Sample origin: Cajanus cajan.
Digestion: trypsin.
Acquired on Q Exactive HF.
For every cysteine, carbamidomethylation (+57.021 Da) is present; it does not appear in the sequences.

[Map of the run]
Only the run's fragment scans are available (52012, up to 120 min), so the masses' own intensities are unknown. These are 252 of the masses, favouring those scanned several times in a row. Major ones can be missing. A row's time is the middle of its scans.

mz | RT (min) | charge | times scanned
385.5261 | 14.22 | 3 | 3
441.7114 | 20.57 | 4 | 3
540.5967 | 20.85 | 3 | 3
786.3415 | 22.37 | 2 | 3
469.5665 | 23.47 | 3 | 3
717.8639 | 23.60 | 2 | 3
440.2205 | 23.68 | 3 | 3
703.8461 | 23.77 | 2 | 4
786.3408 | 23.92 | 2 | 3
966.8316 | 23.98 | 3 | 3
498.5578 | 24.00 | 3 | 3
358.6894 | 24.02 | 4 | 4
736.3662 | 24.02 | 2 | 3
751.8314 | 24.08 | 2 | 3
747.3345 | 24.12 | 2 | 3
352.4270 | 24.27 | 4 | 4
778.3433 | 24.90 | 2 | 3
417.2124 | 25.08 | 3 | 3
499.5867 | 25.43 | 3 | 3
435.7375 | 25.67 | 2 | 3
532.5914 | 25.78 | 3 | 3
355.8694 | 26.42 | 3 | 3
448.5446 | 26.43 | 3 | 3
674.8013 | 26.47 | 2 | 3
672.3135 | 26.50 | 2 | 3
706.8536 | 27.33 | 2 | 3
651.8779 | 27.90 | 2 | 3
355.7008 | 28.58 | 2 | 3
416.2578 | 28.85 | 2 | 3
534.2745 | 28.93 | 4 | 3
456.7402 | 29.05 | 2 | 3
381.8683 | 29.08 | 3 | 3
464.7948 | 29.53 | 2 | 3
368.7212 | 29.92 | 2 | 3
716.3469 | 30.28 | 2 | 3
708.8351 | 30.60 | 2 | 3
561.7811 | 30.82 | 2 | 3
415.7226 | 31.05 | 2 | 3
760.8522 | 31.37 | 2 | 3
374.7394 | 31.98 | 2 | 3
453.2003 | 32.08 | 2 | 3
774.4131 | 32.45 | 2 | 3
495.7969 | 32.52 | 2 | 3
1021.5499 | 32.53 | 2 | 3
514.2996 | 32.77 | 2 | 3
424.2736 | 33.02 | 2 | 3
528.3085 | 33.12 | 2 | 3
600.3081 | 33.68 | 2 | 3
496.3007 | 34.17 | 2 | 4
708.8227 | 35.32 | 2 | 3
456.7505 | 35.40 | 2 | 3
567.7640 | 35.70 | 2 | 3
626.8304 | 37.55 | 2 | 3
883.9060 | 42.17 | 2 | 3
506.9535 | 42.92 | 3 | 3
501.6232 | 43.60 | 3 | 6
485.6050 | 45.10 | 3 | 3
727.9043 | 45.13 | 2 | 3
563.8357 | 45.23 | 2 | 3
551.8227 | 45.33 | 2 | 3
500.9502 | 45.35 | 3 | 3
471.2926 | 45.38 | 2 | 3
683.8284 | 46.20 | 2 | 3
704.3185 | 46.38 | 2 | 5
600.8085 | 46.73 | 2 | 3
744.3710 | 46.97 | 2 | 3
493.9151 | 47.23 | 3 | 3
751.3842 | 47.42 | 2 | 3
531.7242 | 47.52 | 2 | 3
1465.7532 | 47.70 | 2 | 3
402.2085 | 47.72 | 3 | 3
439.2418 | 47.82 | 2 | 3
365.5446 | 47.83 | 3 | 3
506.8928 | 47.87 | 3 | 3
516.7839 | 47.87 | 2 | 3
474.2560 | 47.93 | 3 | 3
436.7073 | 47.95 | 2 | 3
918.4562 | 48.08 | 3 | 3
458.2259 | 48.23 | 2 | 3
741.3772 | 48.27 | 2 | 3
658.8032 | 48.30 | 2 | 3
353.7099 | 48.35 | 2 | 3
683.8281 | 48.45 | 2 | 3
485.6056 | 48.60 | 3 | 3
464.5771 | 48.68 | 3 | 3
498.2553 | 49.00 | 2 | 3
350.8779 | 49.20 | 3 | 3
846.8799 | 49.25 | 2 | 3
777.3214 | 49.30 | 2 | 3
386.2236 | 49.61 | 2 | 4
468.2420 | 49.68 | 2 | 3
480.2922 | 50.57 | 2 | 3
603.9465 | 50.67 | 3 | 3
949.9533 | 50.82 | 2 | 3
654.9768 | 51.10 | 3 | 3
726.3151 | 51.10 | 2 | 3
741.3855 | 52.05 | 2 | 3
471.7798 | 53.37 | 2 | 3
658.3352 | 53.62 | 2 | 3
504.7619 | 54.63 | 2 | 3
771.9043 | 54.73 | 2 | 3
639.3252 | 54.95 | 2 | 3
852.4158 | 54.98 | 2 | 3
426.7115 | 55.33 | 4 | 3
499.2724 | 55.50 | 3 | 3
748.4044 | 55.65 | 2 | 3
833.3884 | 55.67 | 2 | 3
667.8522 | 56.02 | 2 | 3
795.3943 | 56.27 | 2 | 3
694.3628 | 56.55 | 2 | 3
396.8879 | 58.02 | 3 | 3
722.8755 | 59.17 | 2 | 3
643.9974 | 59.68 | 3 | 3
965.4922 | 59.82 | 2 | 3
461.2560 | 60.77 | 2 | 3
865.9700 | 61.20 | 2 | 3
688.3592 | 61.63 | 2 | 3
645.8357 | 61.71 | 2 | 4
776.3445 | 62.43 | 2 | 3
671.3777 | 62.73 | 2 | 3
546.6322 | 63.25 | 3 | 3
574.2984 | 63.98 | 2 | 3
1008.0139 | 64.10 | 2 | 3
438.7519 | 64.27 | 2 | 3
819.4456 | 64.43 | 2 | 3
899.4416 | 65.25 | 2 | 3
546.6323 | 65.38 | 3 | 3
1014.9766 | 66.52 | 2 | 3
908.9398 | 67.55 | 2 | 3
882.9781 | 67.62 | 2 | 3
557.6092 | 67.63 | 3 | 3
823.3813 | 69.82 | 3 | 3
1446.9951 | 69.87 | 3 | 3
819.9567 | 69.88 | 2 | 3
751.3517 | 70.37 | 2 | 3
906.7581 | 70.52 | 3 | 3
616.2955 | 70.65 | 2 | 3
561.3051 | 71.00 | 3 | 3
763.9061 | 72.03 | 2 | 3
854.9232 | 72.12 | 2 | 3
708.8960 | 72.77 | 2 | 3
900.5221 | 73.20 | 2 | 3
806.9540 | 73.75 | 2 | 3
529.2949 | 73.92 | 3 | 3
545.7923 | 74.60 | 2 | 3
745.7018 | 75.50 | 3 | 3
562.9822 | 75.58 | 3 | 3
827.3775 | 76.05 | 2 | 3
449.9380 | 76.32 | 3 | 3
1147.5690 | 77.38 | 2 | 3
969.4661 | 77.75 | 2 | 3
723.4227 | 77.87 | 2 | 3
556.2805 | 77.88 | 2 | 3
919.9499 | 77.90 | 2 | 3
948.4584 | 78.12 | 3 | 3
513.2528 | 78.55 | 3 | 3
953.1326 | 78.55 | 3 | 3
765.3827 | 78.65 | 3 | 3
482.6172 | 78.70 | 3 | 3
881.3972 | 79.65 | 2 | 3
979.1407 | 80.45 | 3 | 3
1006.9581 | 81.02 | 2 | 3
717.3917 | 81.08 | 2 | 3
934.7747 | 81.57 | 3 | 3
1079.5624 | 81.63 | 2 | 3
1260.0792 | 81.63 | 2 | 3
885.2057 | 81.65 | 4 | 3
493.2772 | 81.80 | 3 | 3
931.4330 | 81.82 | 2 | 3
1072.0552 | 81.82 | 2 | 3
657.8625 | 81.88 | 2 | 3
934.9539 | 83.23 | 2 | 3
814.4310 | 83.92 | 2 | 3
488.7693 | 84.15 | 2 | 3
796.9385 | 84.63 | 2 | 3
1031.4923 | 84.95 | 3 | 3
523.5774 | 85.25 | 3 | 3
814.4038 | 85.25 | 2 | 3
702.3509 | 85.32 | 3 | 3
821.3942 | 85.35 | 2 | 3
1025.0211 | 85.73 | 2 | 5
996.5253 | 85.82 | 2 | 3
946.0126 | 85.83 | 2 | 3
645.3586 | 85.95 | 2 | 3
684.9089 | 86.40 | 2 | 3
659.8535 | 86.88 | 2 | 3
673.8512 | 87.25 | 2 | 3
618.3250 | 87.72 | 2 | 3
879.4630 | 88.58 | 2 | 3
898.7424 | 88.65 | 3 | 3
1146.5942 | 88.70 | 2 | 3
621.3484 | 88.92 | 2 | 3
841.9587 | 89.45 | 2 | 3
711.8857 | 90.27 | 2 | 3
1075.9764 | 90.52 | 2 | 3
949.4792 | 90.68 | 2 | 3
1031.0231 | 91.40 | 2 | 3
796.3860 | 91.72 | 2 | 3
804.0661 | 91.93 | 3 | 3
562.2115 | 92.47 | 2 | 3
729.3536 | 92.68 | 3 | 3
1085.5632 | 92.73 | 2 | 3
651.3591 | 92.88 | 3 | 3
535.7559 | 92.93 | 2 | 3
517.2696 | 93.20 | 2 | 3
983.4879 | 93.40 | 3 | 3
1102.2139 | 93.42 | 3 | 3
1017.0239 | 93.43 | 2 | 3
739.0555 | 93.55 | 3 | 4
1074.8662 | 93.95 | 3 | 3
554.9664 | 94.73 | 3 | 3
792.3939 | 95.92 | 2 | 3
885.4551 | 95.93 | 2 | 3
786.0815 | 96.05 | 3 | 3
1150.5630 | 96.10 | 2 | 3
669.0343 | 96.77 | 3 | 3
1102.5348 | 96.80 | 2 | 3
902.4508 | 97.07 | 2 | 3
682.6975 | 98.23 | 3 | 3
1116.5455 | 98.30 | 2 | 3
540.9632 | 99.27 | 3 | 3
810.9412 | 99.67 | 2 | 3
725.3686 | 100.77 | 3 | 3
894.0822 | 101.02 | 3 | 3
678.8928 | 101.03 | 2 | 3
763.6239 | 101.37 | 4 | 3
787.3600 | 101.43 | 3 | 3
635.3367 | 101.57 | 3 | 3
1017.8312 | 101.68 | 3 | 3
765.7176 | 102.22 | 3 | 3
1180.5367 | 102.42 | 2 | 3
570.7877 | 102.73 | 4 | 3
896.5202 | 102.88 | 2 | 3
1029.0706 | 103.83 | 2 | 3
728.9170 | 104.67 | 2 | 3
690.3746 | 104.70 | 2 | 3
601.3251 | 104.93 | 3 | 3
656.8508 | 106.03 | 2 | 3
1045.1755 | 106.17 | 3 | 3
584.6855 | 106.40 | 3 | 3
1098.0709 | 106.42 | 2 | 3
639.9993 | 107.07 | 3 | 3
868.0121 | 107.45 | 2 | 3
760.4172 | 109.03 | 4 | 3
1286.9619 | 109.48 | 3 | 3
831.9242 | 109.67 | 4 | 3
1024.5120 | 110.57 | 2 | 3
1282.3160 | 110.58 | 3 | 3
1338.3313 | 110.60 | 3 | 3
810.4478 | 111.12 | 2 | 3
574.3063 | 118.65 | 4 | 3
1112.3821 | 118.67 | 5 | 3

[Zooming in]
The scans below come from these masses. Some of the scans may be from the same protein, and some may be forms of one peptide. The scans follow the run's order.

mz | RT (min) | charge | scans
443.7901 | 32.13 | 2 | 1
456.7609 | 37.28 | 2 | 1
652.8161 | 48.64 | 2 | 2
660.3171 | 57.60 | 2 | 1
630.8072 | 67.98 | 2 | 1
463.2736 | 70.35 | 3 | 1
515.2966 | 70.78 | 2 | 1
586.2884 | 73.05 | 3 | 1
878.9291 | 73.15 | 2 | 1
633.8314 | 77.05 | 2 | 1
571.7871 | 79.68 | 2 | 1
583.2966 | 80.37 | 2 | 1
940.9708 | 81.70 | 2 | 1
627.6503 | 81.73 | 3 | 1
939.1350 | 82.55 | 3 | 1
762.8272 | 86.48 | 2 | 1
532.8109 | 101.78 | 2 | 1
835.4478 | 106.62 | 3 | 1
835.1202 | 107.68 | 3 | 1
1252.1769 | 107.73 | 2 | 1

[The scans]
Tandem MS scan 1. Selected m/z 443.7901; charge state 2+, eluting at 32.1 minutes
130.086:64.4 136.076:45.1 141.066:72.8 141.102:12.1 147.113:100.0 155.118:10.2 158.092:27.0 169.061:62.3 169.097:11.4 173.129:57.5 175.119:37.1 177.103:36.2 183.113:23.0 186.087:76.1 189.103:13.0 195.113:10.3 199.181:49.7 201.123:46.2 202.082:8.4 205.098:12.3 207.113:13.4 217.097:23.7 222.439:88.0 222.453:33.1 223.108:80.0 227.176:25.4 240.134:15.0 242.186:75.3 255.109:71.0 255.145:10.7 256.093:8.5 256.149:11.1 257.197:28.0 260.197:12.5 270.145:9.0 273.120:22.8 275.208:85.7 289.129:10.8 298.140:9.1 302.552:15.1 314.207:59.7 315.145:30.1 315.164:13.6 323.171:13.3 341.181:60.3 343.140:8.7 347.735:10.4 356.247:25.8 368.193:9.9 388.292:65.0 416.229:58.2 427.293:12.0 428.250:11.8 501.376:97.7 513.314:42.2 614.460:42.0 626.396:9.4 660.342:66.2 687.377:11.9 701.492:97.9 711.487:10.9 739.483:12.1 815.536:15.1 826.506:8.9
Best match: ANSLILKK
Confidence: 0.99
Peak labels: 147.113 -> y1 | 701.492 -> y6 | 501.376 -> y4 | 275.208 -> y2 | 186.087 -> b2 | 255.109 -> b3-H2O | 388.292 -> y3 | 130.086 -> y1-NH3 | 169.061 -> b2-NH3 | 314.207 -> int. SLI | 614.460 -> y5 | 257.197 -> y2-H2O | 158.092 -> a2 | 273.120 -> b3 | 815.536 -> y7 | 315.164 -> int. NSL | 427.293 -> int. SLIL | 428.250 -> int. NSLI | 368.193 -> b4-H2O | 256.093 -> b3-NH3

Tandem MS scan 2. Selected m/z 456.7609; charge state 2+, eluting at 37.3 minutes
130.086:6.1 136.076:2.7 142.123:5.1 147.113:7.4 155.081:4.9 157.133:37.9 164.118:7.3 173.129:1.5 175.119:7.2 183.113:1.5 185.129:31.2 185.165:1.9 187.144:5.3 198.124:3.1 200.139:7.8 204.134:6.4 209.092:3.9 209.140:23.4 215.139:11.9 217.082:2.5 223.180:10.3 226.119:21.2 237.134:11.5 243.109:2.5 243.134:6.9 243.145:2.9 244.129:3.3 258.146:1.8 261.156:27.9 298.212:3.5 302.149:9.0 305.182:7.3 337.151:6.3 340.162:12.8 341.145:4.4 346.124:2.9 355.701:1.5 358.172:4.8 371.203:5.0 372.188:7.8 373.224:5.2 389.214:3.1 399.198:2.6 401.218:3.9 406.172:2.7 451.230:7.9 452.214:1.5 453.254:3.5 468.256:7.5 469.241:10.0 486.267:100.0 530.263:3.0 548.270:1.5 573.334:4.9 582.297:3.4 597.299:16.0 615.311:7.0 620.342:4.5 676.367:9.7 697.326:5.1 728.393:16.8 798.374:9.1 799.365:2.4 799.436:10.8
Best match: LALEPQNK
Confidence: 0.99
Peak labels: 486.267 -> y4 | 157.133 -> a2 | 185.129 -> b2 | 261.156 -> y2 | 226.119 -> int. PQ | 728.393 -> y6 | 597.299 -> y5-H2O | 340.162 -> int. PQN | 215.139 -> int. LE-CO | 799.436 -> y7 | 469.241 -> y4-NH3 | 372.188 -> y3-NH3 | 468.256 -> y4-H2O | 147.113 -> y1 | 615.311 -> y5 | 243.134 -> int. LE | 130.086 -> y1-NH3 | 371.203 -> y3-H2O | 298.212 -> b3 | 244.129 -> y2-NH3 | 389.214 -> y3 | 198.124 -> int. PQ-CO | 243.145 -> y2-H2O | 243.109 -> int. QN

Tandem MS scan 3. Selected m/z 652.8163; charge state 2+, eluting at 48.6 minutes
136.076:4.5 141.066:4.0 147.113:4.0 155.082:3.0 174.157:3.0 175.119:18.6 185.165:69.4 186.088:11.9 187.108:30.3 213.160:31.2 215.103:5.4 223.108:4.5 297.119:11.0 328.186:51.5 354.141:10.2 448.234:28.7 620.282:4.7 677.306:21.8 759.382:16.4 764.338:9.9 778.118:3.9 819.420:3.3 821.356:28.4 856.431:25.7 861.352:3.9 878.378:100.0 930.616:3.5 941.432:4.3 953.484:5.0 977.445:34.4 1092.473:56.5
Best match: LVDVGGSGGDCLR
Confidence: 0.99
Peak labels: 878.378 -> y9 | 185.165 -> a2 | 1092.473 -> y11 | 328.186 -> b3 | 977.445 -> y10 | 213.160 -> b2 | 187.108 -> int. VD-CO | 448.234 -> y3 | 821.356 -> y8 | 677.306 -> y6 | 175.119 -> y1 | 764.338 -> y7 | 215.103 -> int. VD | 620.282 -> y5 | 861.352 -> y9-NH3

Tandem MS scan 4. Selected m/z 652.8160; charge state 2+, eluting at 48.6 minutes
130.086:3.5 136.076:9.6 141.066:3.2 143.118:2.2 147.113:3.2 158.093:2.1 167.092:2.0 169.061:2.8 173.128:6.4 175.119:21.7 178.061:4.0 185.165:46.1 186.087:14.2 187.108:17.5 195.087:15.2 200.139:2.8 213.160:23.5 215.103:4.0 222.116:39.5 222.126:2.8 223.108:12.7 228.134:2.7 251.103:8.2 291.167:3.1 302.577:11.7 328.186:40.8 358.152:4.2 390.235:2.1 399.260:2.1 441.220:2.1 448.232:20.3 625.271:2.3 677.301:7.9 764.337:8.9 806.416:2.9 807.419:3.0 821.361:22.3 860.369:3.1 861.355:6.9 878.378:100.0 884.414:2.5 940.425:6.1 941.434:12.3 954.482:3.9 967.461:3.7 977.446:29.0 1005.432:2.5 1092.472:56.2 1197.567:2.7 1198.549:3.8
The same precursor as scan 3 and at about the same time. Recurring here: scan 3's y1, y3, y6, y7, y8, y9, y10 and y11.
Best match: LVDVGGSGGDCLR
Confidence: 0.99
Peak labels: 878.378 -> y9 | 1092.472 -> y11 | 185.165 -> a2 | 328.186 -> b3 | 977.446 -> y10 | 213.160 -> b2 | 821.361 -> y8 | 175.119 -> y1 | 448.232 -> y3 | 187.108 -> int. VD-CO | 764.337 -> y7 | 677.301 -> y6 | 861.355 -> y9-NH3 | 215.103 -> int. VD | 860.369 -> y9-H2O | 158.093 -> y1-NH3

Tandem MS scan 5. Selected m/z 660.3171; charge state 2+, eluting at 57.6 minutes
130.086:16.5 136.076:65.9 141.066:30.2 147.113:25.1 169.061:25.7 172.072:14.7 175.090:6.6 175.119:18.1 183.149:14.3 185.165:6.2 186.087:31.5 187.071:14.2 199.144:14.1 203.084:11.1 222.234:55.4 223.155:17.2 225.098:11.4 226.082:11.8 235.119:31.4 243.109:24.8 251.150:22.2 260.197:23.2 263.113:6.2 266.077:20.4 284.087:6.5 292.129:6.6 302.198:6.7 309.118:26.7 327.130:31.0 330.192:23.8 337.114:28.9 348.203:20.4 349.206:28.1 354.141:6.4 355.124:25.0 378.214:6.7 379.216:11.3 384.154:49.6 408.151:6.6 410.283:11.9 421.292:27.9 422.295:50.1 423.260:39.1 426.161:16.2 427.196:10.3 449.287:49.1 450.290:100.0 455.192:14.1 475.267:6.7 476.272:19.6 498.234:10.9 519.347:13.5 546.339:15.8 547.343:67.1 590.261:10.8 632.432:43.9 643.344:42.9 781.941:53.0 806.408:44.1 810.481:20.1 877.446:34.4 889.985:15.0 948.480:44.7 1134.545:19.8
Best match: ANGEAAYGYYLK
Confidence: 0.99
Peak labels: 136.076 -> immonium Y | 384.154 -> int. YGY | 948.480 -> y8 | 806.408 -> y6 | 643.344 -> y5 | 423.260 -> y3 | 877.446 -> y7 | 186.087 -> b2 | 169.061 -> b2-NH3 | 147.113 -> y1 | 355.124 -> b4-NH3 | 243.109 -> b3 | 260.197 -> y2 | 1134.545 -> y10 | 130.086 -> y1-NH3 | 426.161 -> b5-NH3 | 455.192 -> int. AYGY | 226.082 -> b3-NH3 | 225.098 -> b3-H2O | 292.129 -> int. AYG | 354.141 -> b4-H2O

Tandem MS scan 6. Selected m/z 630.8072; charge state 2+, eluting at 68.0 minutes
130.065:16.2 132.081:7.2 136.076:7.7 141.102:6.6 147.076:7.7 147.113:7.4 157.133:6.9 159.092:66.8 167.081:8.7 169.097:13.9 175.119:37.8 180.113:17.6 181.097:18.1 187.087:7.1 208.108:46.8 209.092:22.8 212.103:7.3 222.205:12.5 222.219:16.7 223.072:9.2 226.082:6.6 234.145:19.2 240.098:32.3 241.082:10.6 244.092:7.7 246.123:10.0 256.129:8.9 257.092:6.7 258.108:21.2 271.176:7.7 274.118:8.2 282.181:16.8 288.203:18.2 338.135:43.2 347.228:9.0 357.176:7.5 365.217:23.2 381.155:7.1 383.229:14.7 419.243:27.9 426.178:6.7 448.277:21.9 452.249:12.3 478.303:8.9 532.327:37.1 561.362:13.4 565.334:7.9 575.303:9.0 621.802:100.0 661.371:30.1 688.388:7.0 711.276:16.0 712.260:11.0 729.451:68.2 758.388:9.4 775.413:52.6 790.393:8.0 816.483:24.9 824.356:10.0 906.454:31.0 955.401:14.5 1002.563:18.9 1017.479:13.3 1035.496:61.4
Best match: QPEMNELMLR
Confidence: 0.99
Peak labels: 621.802 -> precursor-H2O 2+ | 1035.496 -> y8 | 775.413 -> y6 | 208.108 -> b2-H2O | 338.135 -> b3-NH3 | 175.119 -> y1 | 532.327 -> y4 | 906.454 -> y7 | 661.371 -> y5 | 419.243 -> y3 | 209.092 -> b2-NH3 | 288.203 -> y2 | 711.276 -> b6-H2O | 955.401 -> b8-H2O | 1017.479 -> y8-H2O | 712.260 -> b6-NH3 | 824.356 -> b7-H2O | 758.388 -> y6-NH3 | 271.176 -> y2-NH3 | 244.092 -> int. NE | 357.176 -> int. NEL | 226.082 -> int. NE-H2O
Looks chimeric with: EQWSPALTISK, 2+, precursor 630.34. Ions: 147.113 -> y1 | 234.145 -> y2 | 258.108 -> b2 | 347.228 -> y3 | 448.277 -> y4 | 561.362 -> y5 | 729.451 -> y7 | 816.483 -> y8 | 1002.563 -> y9

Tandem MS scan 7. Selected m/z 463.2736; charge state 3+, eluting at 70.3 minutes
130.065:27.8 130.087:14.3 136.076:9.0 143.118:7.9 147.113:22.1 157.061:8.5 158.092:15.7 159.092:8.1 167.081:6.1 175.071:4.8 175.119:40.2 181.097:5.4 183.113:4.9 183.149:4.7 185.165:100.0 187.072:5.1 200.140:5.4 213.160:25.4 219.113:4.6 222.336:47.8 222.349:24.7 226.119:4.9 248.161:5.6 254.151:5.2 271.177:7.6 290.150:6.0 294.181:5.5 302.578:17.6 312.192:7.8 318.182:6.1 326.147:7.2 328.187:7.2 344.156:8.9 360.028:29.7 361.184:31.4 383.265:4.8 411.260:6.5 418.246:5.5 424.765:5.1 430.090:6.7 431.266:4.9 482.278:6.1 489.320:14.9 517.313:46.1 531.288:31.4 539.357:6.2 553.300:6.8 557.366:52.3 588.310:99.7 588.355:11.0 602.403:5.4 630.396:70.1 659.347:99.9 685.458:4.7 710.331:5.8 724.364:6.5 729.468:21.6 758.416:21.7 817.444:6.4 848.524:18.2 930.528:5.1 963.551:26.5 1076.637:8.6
Best match: KAAFVLVAGGLGER
Confidence: 0.99
Peak labels: 185.165 -> int. VL-CO | 659.347 -> y7 | 588.310 -> y6 | 630.396 -> b6 | 517.313 -> b5 | 175.119 -> y1 | 361.184 -> y3 | 531.288 -> y5 | 213.160 -> int. VL | 758.416 -> y8 | 729.468 -> b7 | 158.092 -> y1-NH3 | 489.320 -> a5 | 344.156 -> y3-NH3 | 271.177 -> b3 | 318.182 -> int. AFV | 290.150 -> int. AAF | 418.246 -> b4 | 602.403 -> a6 | 181.097 -> y3 2+ | 200.140 -> b2 | 254.151 -> b3-NH3 | 187.072 -> int. GE | 183.113 -> b2-NH3 | 431.266 -> int. AFVL | 383.265 -> int. VLVA | 219.113 -> int. AF

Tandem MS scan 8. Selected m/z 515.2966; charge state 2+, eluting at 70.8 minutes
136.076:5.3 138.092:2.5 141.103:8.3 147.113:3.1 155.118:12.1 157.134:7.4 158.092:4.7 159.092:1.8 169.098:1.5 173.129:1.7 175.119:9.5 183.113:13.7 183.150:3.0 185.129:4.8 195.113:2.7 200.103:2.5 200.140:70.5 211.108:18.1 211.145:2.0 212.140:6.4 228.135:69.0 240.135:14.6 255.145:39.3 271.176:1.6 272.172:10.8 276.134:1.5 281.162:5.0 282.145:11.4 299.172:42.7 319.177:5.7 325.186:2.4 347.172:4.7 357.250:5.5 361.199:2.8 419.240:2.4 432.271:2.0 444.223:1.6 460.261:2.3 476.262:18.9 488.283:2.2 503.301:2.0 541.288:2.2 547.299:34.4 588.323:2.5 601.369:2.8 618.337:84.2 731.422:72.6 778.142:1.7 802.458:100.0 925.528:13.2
Best match: NLAIAAGFPR
Confidence: 0.99
Peak labels: 802.458 -> y8 | 618.337 -> y6 | 731.422 -> y7 | 200.140 -> a2 | 228.135 -> b2 | 299.172 -> b3 | 255.145 -> y2-NH3 | 547.299 -> y5 | 476.262 -> y4 | 211.108 -> b2-NH3 | 282.145 -> b3-NH3 | 272.172 -> y2 | 175.119 -> y1 | 157.134 -> int. LA-CO | 281.162 -> b3-H2O | 185.129 -> int. LA | 347.172 -> int. AAGF | 158.092 -> y1-NH3 | 200.103 -> int. AAG | 419.240 -> y3 | 271.176 -> a3 | 276.134 -> int. AGF

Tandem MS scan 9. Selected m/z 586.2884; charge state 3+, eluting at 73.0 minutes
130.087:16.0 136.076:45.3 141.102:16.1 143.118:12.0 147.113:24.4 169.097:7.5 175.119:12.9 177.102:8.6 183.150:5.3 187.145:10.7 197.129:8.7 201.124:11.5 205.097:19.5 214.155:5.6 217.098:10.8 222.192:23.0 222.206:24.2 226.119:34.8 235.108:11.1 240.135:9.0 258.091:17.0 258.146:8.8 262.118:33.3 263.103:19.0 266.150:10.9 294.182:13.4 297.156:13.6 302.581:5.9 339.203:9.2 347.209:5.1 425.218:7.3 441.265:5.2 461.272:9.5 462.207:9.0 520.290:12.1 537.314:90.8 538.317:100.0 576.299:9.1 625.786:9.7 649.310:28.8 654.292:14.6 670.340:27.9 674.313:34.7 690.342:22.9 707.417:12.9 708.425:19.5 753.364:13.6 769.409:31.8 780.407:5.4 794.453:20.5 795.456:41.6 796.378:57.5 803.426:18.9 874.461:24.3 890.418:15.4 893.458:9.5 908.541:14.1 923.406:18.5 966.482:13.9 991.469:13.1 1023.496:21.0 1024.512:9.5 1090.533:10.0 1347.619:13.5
Best match: APQIPCVTHVGGDMFK
Confidence: 0.99
Peak labels: 674.313 -> y12 2+ | 649.310 -> b6-H2O | 147.113 -> y1 | 141.102 -> a2 | 130.087 -> y1-NH3 | 890.418 -> y8 | 654.292 -> y6 | 297.156 -> b3 | 753.364 -> y7 | 1347.619 -> y12 | 294.182 -> y2 | 991.469 -> y9 | 1090.533 -> y10 | 625.786 -> y11 2+ | 339.203 -> int. PQI | 169.097 -> b2 | 425.218 -> y3
Looks chimeric with: KESPLDVIAINDTGGVK, 3+, precursor 585.99. Ions: 258.146 -> b2 | 461.272 -> y5 | 576.299 -> y6 | 670.340 -> b6 | 690.342 -> y7 | 769.409 -> b7 | 803.426 -> y8 | 874.461 -> y9

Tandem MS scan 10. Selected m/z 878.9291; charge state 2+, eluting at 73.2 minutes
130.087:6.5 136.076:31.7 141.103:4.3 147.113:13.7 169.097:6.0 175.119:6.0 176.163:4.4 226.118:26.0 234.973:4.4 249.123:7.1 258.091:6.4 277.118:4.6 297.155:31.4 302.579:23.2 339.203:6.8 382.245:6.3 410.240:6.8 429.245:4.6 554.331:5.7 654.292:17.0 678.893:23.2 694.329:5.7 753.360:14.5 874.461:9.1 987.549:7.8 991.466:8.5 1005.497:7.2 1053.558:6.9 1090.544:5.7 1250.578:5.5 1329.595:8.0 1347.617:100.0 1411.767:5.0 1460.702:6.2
Same neutral mass as scan 9, in a different charge state and at about the same time. The peaks in common include scan 9's b2, b3, y1, y6, y7, y9, y10 and y12.
Best match: APQIPCVTHVGGDMFK
Confidence: 0.99
Peak labels: 1347.617 -> y12 | 297.155 -> b3 | 226.118 -> int. PQ | 654.292 -> y6 | 753.360 -> y7 | 147.113 -> y1 | 991.466 -> y9 | 410.240 -> b4 | 339.203 -> int. PQI | 130.087 -> y1-NH3 | 258.091 -> int. PC | 382.245 -> a4 | 1460.702 -> y13 | 169.097 -> b2 | 694.329 -> int. PCVTHV | 1090.544 -> y10 | 141.103 -> a2

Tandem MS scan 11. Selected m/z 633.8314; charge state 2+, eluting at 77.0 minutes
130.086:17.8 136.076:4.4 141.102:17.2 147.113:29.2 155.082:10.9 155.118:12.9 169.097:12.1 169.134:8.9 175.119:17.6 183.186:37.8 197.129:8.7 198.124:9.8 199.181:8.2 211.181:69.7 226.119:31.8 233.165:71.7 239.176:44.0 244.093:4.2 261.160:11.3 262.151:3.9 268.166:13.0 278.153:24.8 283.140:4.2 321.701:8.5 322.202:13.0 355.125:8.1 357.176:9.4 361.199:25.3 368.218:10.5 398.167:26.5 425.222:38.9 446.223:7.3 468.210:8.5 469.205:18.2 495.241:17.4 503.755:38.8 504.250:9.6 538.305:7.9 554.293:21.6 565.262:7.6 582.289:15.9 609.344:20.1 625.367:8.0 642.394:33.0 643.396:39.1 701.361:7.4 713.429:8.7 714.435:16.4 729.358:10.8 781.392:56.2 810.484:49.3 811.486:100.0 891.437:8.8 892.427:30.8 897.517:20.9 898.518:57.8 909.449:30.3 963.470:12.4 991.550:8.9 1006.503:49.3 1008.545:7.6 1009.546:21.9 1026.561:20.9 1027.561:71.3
Best match: FIPQGDAIFMK
Confidence: 0.99
Peak labels: 233.165 -> a2 | 781.392 -> y7 | 1006.503 -> y9 | 425.222 -> y3 | 503.755 -> y9 2+ | 892.427 -> y8-NH3 | 909.449 -> y8 | 147.113 -> y1 | 398.167 -> int. PQGD | 278.153 -> y2 | 609.344 -> y5 | 469.205 -> int. PQGDA | 130.086 -> y1-NH3 | 495.241 -> y9-NH3 2+ | 582.289 -> int. PQGDAI | 261.160 -> b2 | 729.358 -> b7 | 357.176 -> int. GDAI | 891.437 -> y8-H2O | 538.305 -> y4 | 701.361 -> a7 | 446.223 -> y8-H2O 2+ | 244.093 -> int. GDA | 283.140 -> int. PQG

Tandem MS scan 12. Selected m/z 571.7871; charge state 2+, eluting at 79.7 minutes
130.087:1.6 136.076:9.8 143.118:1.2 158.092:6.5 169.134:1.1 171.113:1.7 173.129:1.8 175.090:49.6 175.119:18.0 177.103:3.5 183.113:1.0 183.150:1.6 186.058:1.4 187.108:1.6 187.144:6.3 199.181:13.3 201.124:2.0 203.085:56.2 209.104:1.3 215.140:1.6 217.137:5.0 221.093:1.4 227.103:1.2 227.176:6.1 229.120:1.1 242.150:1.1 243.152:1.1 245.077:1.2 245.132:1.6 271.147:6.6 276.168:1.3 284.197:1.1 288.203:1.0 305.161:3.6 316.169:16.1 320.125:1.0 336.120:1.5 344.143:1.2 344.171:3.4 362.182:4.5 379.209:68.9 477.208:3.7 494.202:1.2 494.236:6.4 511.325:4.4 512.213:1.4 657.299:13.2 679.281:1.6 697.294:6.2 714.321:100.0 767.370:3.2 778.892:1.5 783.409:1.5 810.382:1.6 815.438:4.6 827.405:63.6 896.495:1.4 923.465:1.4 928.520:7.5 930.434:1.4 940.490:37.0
Best match: AMLLGYDGFR
Confidence: 0.99
Peak labels: 714.321 -> y6 | 379.209 -> y3 | 827.405 -> y7 | 203.085 -> b2 | 175.090 -> a2 | 940.490 -> y8 | 175.119 -> y1 | 316.169 -> b3 | 199.181 -> int. LL-CO | 657.299 -> y5 | 136.076 -> immonium Y | 158.092 -> y1-NH3 | 494.236 -> y4 | 697.294 -> y6-NH3 | 227.176 -> int. LL | 217.137 -> int. ML-CO | 362.182 -> y3-NH3 | 477.208 -> y4-NH3 | 305.161 -> y2-NH3 | 171.113 -> int. LG | 245.132 -> int. ML | 810.382 -> y7-NH3 | 336.120 -> int. GYD | 221.093 -> int. GY | 923.465 -> y8-NH3 | 143.118 -> int. LG-CO | 284.197 -> int. LLG | 320.125 -> int. DGF

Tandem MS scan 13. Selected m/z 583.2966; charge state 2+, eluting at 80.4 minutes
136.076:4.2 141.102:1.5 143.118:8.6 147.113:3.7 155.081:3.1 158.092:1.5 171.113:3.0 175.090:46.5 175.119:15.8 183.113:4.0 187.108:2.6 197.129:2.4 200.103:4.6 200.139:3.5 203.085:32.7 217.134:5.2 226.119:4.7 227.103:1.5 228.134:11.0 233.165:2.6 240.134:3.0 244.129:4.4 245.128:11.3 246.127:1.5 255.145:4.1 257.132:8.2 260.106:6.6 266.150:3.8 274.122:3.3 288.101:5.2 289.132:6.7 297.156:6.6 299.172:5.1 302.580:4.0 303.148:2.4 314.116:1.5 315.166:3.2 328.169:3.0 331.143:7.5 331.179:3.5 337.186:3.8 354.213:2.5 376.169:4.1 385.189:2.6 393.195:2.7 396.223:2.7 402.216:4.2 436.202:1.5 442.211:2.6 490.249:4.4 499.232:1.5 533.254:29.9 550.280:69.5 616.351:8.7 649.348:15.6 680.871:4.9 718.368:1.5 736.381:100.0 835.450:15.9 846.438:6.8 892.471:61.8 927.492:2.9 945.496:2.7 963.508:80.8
Best match: AMAGVSVPFMR
Confidence: 0.99
Peak labels: 736.381 -> y6 | 963.508 -> y9 | 550.280 -> y4 | 892.471 -> y8 | 175.090 -> a2 | 203.085 -> b2 | 533.254 -> y4-NH3 | 835.450 -> y7 | 175.119 -> y1 | 649.348 -> y5 | 245.128 -> int. PF | 228.134 -> int. AGV | 331.143 -> b4 | 289.132 -> y2-NH3 | 260.106 -> int. MAG | 217.134 -> int. PF-CO | 226.119 -> int. GVS-H2O | 244.129 -> int. GVS | 376.169 -> int. PFM | 274.122 -> b3 | 315.166 -> int. AGVS | 945.496 -> y9-H2O | 187.108 -> int. VS | 303.148 -> a4 | 197.129 -> int. VP | 158.092 -> y1-NH3 | 246.127 -> a3 | 499.232 -> b6-H2O | 718.368 -> y6-H2O | 436.202 -> y3-NH3

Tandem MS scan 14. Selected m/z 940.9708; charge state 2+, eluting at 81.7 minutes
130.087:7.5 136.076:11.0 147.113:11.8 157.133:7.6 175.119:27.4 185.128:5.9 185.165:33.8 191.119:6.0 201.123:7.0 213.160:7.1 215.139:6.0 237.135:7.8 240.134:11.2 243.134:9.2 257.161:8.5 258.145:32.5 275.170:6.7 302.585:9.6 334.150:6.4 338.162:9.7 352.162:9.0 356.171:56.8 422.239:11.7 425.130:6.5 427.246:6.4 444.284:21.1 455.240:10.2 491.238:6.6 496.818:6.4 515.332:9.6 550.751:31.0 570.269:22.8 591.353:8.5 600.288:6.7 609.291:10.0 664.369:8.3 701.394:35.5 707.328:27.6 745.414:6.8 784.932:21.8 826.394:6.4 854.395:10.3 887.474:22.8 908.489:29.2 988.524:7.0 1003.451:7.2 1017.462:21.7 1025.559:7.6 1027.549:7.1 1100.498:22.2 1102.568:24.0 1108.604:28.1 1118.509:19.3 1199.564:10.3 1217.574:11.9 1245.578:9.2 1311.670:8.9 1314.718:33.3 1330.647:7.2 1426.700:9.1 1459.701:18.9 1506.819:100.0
Best match: AFHVDHFYTVLEFQK
Confidence: 0.99
Peak labels: 356.171 -> b3 | 185.165 -> int. VL-CO | 258.145 -> y2-NH3 | 550.751 -> b9-H2O 2+ | 707.328 -> b6 | 570.269 -> b5 | 1100.498 -> b9-H2O | 1017.462 -> b8 | 1118.509 -> b9 | 1459.701 -> b12 | 1217.574 -> b10 | 147.113 -> y1 | 422.239 -> y3 | 136.076 -> immonium Y | 854.395 -> b7 | 1199.564 -> b10-H2O | 455.240 -> b4 | 609.291 -> b10 2+ | 338.162 -> b3-H2O | 243.134 -> int. LE | 1426.700 -> y11 | 352.162 -> int. HVD | 1311.670 -> y10 | 257.161 -> y2-H2O | 664.369 -> y5 | 237.135 -> int. HV | 130.087 -> y1-NH3 | 1330.647 -> b11 | 213.160 -> int. VL | 1027.549 -> y8 | 201.123 -> int. TV | 600.288 -> b10-H2O 2+ | 275.170 -> y2 | 427.246 -> a4 | 826.394 -> a7 | 215.139 -> int. LE-CO | 191.119 -> a2

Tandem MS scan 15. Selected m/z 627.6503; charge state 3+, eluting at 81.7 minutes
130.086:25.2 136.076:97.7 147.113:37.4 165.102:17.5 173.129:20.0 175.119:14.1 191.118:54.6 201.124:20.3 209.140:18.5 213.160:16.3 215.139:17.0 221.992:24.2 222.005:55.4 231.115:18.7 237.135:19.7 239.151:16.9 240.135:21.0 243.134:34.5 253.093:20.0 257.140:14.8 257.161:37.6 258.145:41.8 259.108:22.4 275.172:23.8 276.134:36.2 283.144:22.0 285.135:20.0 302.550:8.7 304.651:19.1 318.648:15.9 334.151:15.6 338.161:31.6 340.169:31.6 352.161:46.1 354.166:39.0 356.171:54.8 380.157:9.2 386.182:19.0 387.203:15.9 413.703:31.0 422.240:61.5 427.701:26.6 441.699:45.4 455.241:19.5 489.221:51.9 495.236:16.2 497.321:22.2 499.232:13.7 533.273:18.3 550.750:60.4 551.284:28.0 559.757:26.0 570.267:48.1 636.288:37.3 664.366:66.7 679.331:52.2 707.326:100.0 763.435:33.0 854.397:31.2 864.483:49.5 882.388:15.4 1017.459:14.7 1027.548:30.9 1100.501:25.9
The same neutral mass as scan 14, in a different charge state and at about the same time. Recurring here: scan 14's b6, b7, b8, y1, y2, y3, y5 and y8.
Best match: AFHVDHFYTVLEFQK
Confidence: 0.99
Peak labels: 707.326 -> b6 | 136.076 -> immonium Y | 664.366 -> y5 | 422.240 -> y3 | 550.750 -> b9-H2O 2+ | 356.171 -> b3 | 191.118 -> a2 | 679.331 -> a6 | 489.221 -> int. HVDH | 864.483 -> y7 | 570.267 -> b5 | 352.161 -> int. HVD | 258.145 -> y2-NH3 | 354.166 -> b6 2+ | 257.161 -> y2-H2O | 147.113 -> y1 | 276.134 -> int. FQ | 243.134 -> int. LE | 763.435 -> y6 | 338.161 -> b3-H2O | 854.397 -> b7 | 1027.548 -> y8 | 551.284 -> y4 | 427.701 -> b7 2+ | 559.757 -> b9 2+ | 1100.501 -> b9-H2O | 130.086 -> y1-NH3 | 275.172 -> y2 | 201.124 -> int. TV | 253.093 -> int. DH | 285.135 -> int. FH | 173.129 -> int. TV-CO | 237.135 -> int. HV | 455.241 -> b4 | 209.140 -> int. HV-CO | 533.273 -> y4-H2O | 215.139 -> int. LE-CO | 213.160 -> int. VL | 257.140 -> int. FH-CO | 1017.459 -> b8 | 499.232 -> int. FHVD

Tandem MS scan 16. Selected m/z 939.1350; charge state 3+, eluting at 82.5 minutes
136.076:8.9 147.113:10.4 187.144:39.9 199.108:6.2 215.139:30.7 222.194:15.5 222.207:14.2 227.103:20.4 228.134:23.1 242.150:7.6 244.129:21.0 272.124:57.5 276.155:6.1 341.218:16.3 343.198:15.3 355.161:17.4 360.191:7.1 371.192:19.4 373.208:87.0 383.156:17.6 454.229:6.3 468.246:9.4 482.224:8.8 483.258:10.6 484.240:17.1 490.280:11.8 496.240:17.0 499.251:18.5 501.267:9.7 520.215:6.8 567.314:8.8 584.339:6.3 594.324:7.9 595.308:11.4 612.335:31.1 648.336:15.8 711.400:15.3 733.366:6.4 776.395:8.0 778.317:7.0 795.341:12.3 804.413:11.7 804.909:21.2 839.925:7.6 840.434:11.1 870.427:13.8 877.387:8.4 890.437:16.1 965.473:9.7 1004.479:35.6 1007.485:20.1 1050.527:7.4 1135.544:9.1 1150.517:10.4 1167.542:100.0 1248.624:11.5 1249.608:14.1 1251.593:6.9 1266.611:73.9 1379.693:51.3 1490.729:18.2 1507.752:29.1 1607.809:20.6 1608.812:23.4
Best match: TLVTDGEGLSYAPYVLQHHQDALMR isolated at M+1
Confidence: 0.90
Peak labels: 187.144 -> a2 | 215.139 -> b2 | 1608.812 -> y13 M+1 | 804.909 -> y13 2+ M+1 | 1607.809 -> y13 | 1007.485 -> y8 | 870.427 -> y7 | 490.280 -> y4 | 804.413 -> y13 2+ | 1248.624 -> y10 | 840.434 -> y14 2+ M+1 | 1135.544 -> y9 | 136.076 -> immonium Y | 839.925 -> y14 2+ | 733.366 -> y6

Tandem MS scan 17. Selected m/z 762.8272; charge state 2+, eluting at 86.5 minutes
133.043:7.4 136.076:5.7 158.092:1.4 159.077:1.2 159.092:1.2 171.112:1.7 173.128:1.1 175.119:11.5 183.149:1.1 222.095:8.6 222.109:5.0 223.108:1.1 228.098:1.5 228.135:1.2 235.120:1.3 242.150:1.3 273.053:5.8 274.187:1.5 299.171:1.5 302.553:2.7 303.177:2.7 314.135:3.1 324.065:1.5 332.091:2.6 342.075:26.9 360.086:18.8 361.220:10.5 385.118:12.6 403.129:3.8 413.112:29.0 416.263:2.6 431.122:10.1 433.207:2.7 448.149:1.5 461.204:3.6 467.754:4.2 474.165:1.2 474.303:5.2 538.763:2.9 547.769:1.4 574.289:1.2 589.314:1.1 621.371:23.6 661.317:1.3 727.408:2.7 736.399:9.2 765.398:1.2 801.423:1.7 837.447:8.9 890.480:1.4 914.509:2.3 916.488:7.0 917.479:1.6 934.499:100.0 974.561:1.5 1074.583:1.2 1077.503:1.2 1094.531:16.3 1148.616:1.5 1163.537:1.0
Best match: unknown

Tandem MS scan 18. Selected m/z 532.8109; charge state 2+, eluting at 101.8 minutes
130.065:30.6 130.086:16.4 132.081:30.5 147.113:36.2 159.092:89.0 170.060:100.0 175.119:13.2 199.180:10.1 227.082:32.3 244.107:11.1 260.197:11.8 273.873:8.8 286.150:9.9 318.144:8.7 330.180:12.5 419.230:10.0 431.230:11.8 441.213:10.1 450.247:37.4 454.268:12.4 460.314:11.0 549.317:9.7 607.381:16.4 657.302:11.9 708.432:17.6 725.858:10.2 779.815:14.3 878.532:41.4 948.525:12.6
Best match: WGLTFSLIK
Confidence: 0.99
Peak labels: 159.092 -> immonium W | 878.532 -> y8 | 147.113 -> y1 | 708.432 -> y6 | 130.086 -> y1-NH3 | 607.381 -> y5 | 260.197 -> y2 | 244.107 -> b2 | 460.314 -> y4 | 419.230 -> int. GLTF

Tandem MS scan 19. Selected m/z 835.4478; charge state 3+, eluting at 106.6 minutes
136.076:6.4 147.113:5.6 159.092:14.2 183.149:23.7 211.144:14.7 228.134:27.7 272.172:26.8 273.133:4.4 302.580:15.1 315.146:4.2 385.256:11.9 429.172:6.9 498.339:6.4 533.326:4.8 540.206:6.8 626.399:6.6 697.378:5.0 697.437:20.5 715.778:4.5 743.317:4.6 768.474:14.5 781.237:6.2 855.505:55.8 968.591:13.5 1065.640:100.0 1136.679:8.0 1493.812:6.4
Best match: LNVADAIWQN(deam)GANAPLSAAQILPR
Confidence: 0.75
Could also be: LNVADAIWQNGAN(deam)APLSAAQILPR, probability 0.15
Peak labels, taking the likeliest candidate: 1065.640 -> y10 | 855.505 -> y8 | 228.134 -> b2 | 272.172 -> y2 | 183.149 -> int. PL-CO | 697.437 -> y6 | 211.144 -> int. PL | 768.474 -> y7 | 159.092 -> immonium W | 968.591 -> y9 | 385.256 -> y3 | 1136.679 -> y11 | 626.399 -> y5 | 498.339 -> y4 | 1493.812 -> y15 | 533.326 -> y10 2+ | 315.146 -> int. WQ

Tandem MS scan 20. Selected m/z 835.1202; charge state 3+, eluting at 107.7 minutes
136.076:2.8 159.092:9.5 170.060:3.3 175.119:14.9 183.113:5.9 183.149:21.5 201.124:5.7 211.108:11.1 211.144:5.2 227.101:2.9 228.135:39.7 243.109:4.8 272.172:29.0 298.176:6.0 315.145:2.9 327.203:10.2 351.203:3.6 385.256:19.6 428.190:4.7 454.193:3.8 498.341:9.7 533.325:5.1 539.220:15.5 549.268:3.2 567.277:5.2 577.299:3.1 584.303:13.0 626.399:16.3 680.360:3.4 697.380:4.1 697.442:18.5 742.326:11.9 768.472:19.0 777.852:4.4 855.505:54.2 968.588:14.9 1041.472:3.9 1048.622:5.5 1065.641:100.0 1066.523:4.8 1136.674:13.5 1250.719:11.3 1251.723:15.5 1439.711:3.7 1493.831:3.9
Best match: LNVADAIWQNGANAPLSAAQILPR
Confidence: 0.99
Peak labels: 1065.641 -> y10 | 855.505 -> y8 | 228.135 -> b2 | 272.172 -> y2 | 183.149 -> int. PL-CO | 385.256 -> y3 | 768.472 -> y7 | 697.442 -> y6 | 626.399 -> y5 | 1251.723 -> y12 M+1 | 968.588 -> y9 | 175.119 -> y1 | 1136.674 -> y11 | 584.303 -> b6 | 1250.719 -> y12 | 211.108 -> b2-NH3 | 327.203 -> b3 | 498.341 -> y4 | 159.092 -> immonium W | 298.176 -> int. PLS | 183.113 -> int. LS-H2O | 201.124 -> int. LS | 1048.622 -> y10-NH3 | 211.144 -> int. PL | 567.277 -> b6-NH3 | 533.325 -> y10 2+ | 243.109 -> int. QN | 680.360 -> b7-NH3 | 315.145 -> int. WQ

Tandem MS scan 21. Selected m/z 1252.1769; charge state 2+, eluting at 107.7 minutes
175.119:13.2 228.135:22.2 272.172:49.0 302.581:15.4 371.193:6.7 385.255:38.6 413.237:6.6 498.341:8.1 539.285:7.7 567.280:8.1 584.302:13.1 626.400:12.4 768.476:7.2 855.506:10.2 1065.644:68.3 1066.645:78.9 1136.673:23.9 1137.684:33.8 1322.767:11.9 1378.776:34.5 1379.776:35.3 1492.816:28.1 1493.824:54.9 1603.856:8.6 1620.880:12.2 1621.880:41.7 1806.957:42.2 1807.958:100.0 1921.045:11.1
Same neutral mass as scan 20, at another charge and at about the same time. Recurring here: scan 20's y2, y3, y4, y5, y7, y8, y10 and y11.
Best match: LNVADAIWQNGANAPLSAAQILPR
Confidence: 0.99
Peak labels: 1066.645 -> y10 M+1 | 1065.644 -> y10 | 272.172 -> y2 | 1806.957 -> y17 | 385.255 -> y3 | 1379.776 -> y14 M+1 | 1378.776 -> y14 | 1492.816 -> y15 | 1136.673 -> y11 | 228.135 -> b2 | 175.119 -> y1 | 584.302 -> b6 | 626.400 -> y5 | 1620.880 -> y16 | 855.506 -> y8 | 1603.856 -> y16-NH3 | 567.280 -> b6-NH3 | 498.341 -> y4 | 768.476 -> y7 | 371.193 -> int. ADAI

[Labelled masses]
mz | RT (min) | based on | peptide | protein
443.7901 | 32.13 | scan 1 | ANSLILKK | UTP-monosaccharide-1-phosphate uridylyltransferase (A0A151TSI3)
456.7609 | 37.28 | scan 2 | LALEPQNK | UTP-monosaccharide-1-phosphate uridylyltransferase (A0A151TSI3)
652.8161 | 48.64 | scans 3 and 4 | LVDVGGSGGDCLR | Nicotinate N-methyltransferase 1 (A0A151R9H8)
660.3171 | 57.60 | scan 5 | ANGEAAYGYYLK | Nicotinate N-methyltransferase 1 (A0A151R9H8)
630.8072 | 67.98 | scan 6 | QPEMNELMLR | Nicotinate N-methyltransferase 1 (A0A151R9H8)
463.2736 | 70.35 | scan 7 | KAAFVLVAGGLGER | UTP-monosaccharide-1-phosphate uridylyltransferase (A0A151TSI3)
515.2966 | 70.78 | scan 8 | NLAIAAGFPR | Nicotinate N-methyltransferase 1 (A0A151R9H8)
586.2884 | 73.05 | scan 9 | APQIPCVTHVGGDMFK | Nicotinate N-methyltransferase 1 (A0A151R9H8)
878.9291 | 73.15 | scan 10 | APQIPCVTHVGGDMFK | Nicotinate N-methyltransferase 1 (A0A151R9H8)
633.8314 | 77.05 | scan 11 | FIPQGDAIFMK | Nicotinate N-methyltransferase 1 (A0A151R9H8)
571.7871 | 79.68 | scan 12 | AMLLGYDGFR | Nicotinate N-methyltransferase 1 (A0A151R9H8)
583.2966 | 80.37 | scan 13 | AMAGVSVPFMR | Nicotinate N-methyltransferase 1 (A0A151R9H8)
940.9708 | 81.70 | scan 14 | AFHVDHFYTVLEFQK | Nicotinate N-methyltransferase 1 (A0A151R9H8)
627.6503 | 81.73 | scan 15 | AFHVDHFYTVLEFQK | Nicotinate N-methyltransferase 1 (A0A151R9H8)
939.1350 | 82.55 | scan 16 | TLVTDGEGLSYAPYVLQHHQDALMR isolated at M+1 | Nicotinate N-methyltransferase 1 (A0A151R9H8)
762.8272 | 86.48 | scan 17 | not assigned | -
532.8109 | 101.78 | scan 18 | WGLTFSLIK | UTP-monosaccharide-1-phosphate uridylyltransferase (A0A151TSI3)
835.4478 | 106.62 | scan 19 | LNVADAIWQN(deam)GANAPLSAAQILPR (uncertain) | Nicotinate N-methyltransferase 1 (A0A151R9H8)
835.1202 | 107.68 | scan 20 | LNVADAIWQNGANAPLSAAQILPR | Nicotinate N-methyltransferase 1 (A0A151R9H8)
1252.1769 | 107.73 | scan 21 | LNVADAIWQNGANAPLSAAQILPR | Nicotinate N-methyltransferase 1 (A0A151R9H8)

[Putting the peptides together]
- Scans 1, 2, 7 and 18: 4 peptides of UTP-monosaccharide-1-phosphate uridylyltransferase (KK1_009212, A0A151TSI3). These scans cover residues 117-130, 223-230, 445-452 and 482-490 of its 587 residues.
- Scans 3, 4, 5, 6, 8, 9, 10, 11, 12, 13, 14, 15, 16, 19, 20 and 21: 11 peptides of Nicotinate N-methyltransferase 1 (KK1_039571, A0A151R9H8). These scans cover residues 35-58, 102-126, 146-188, 193-205, 229-255, 328-337 and 340-354 of its 354 residues.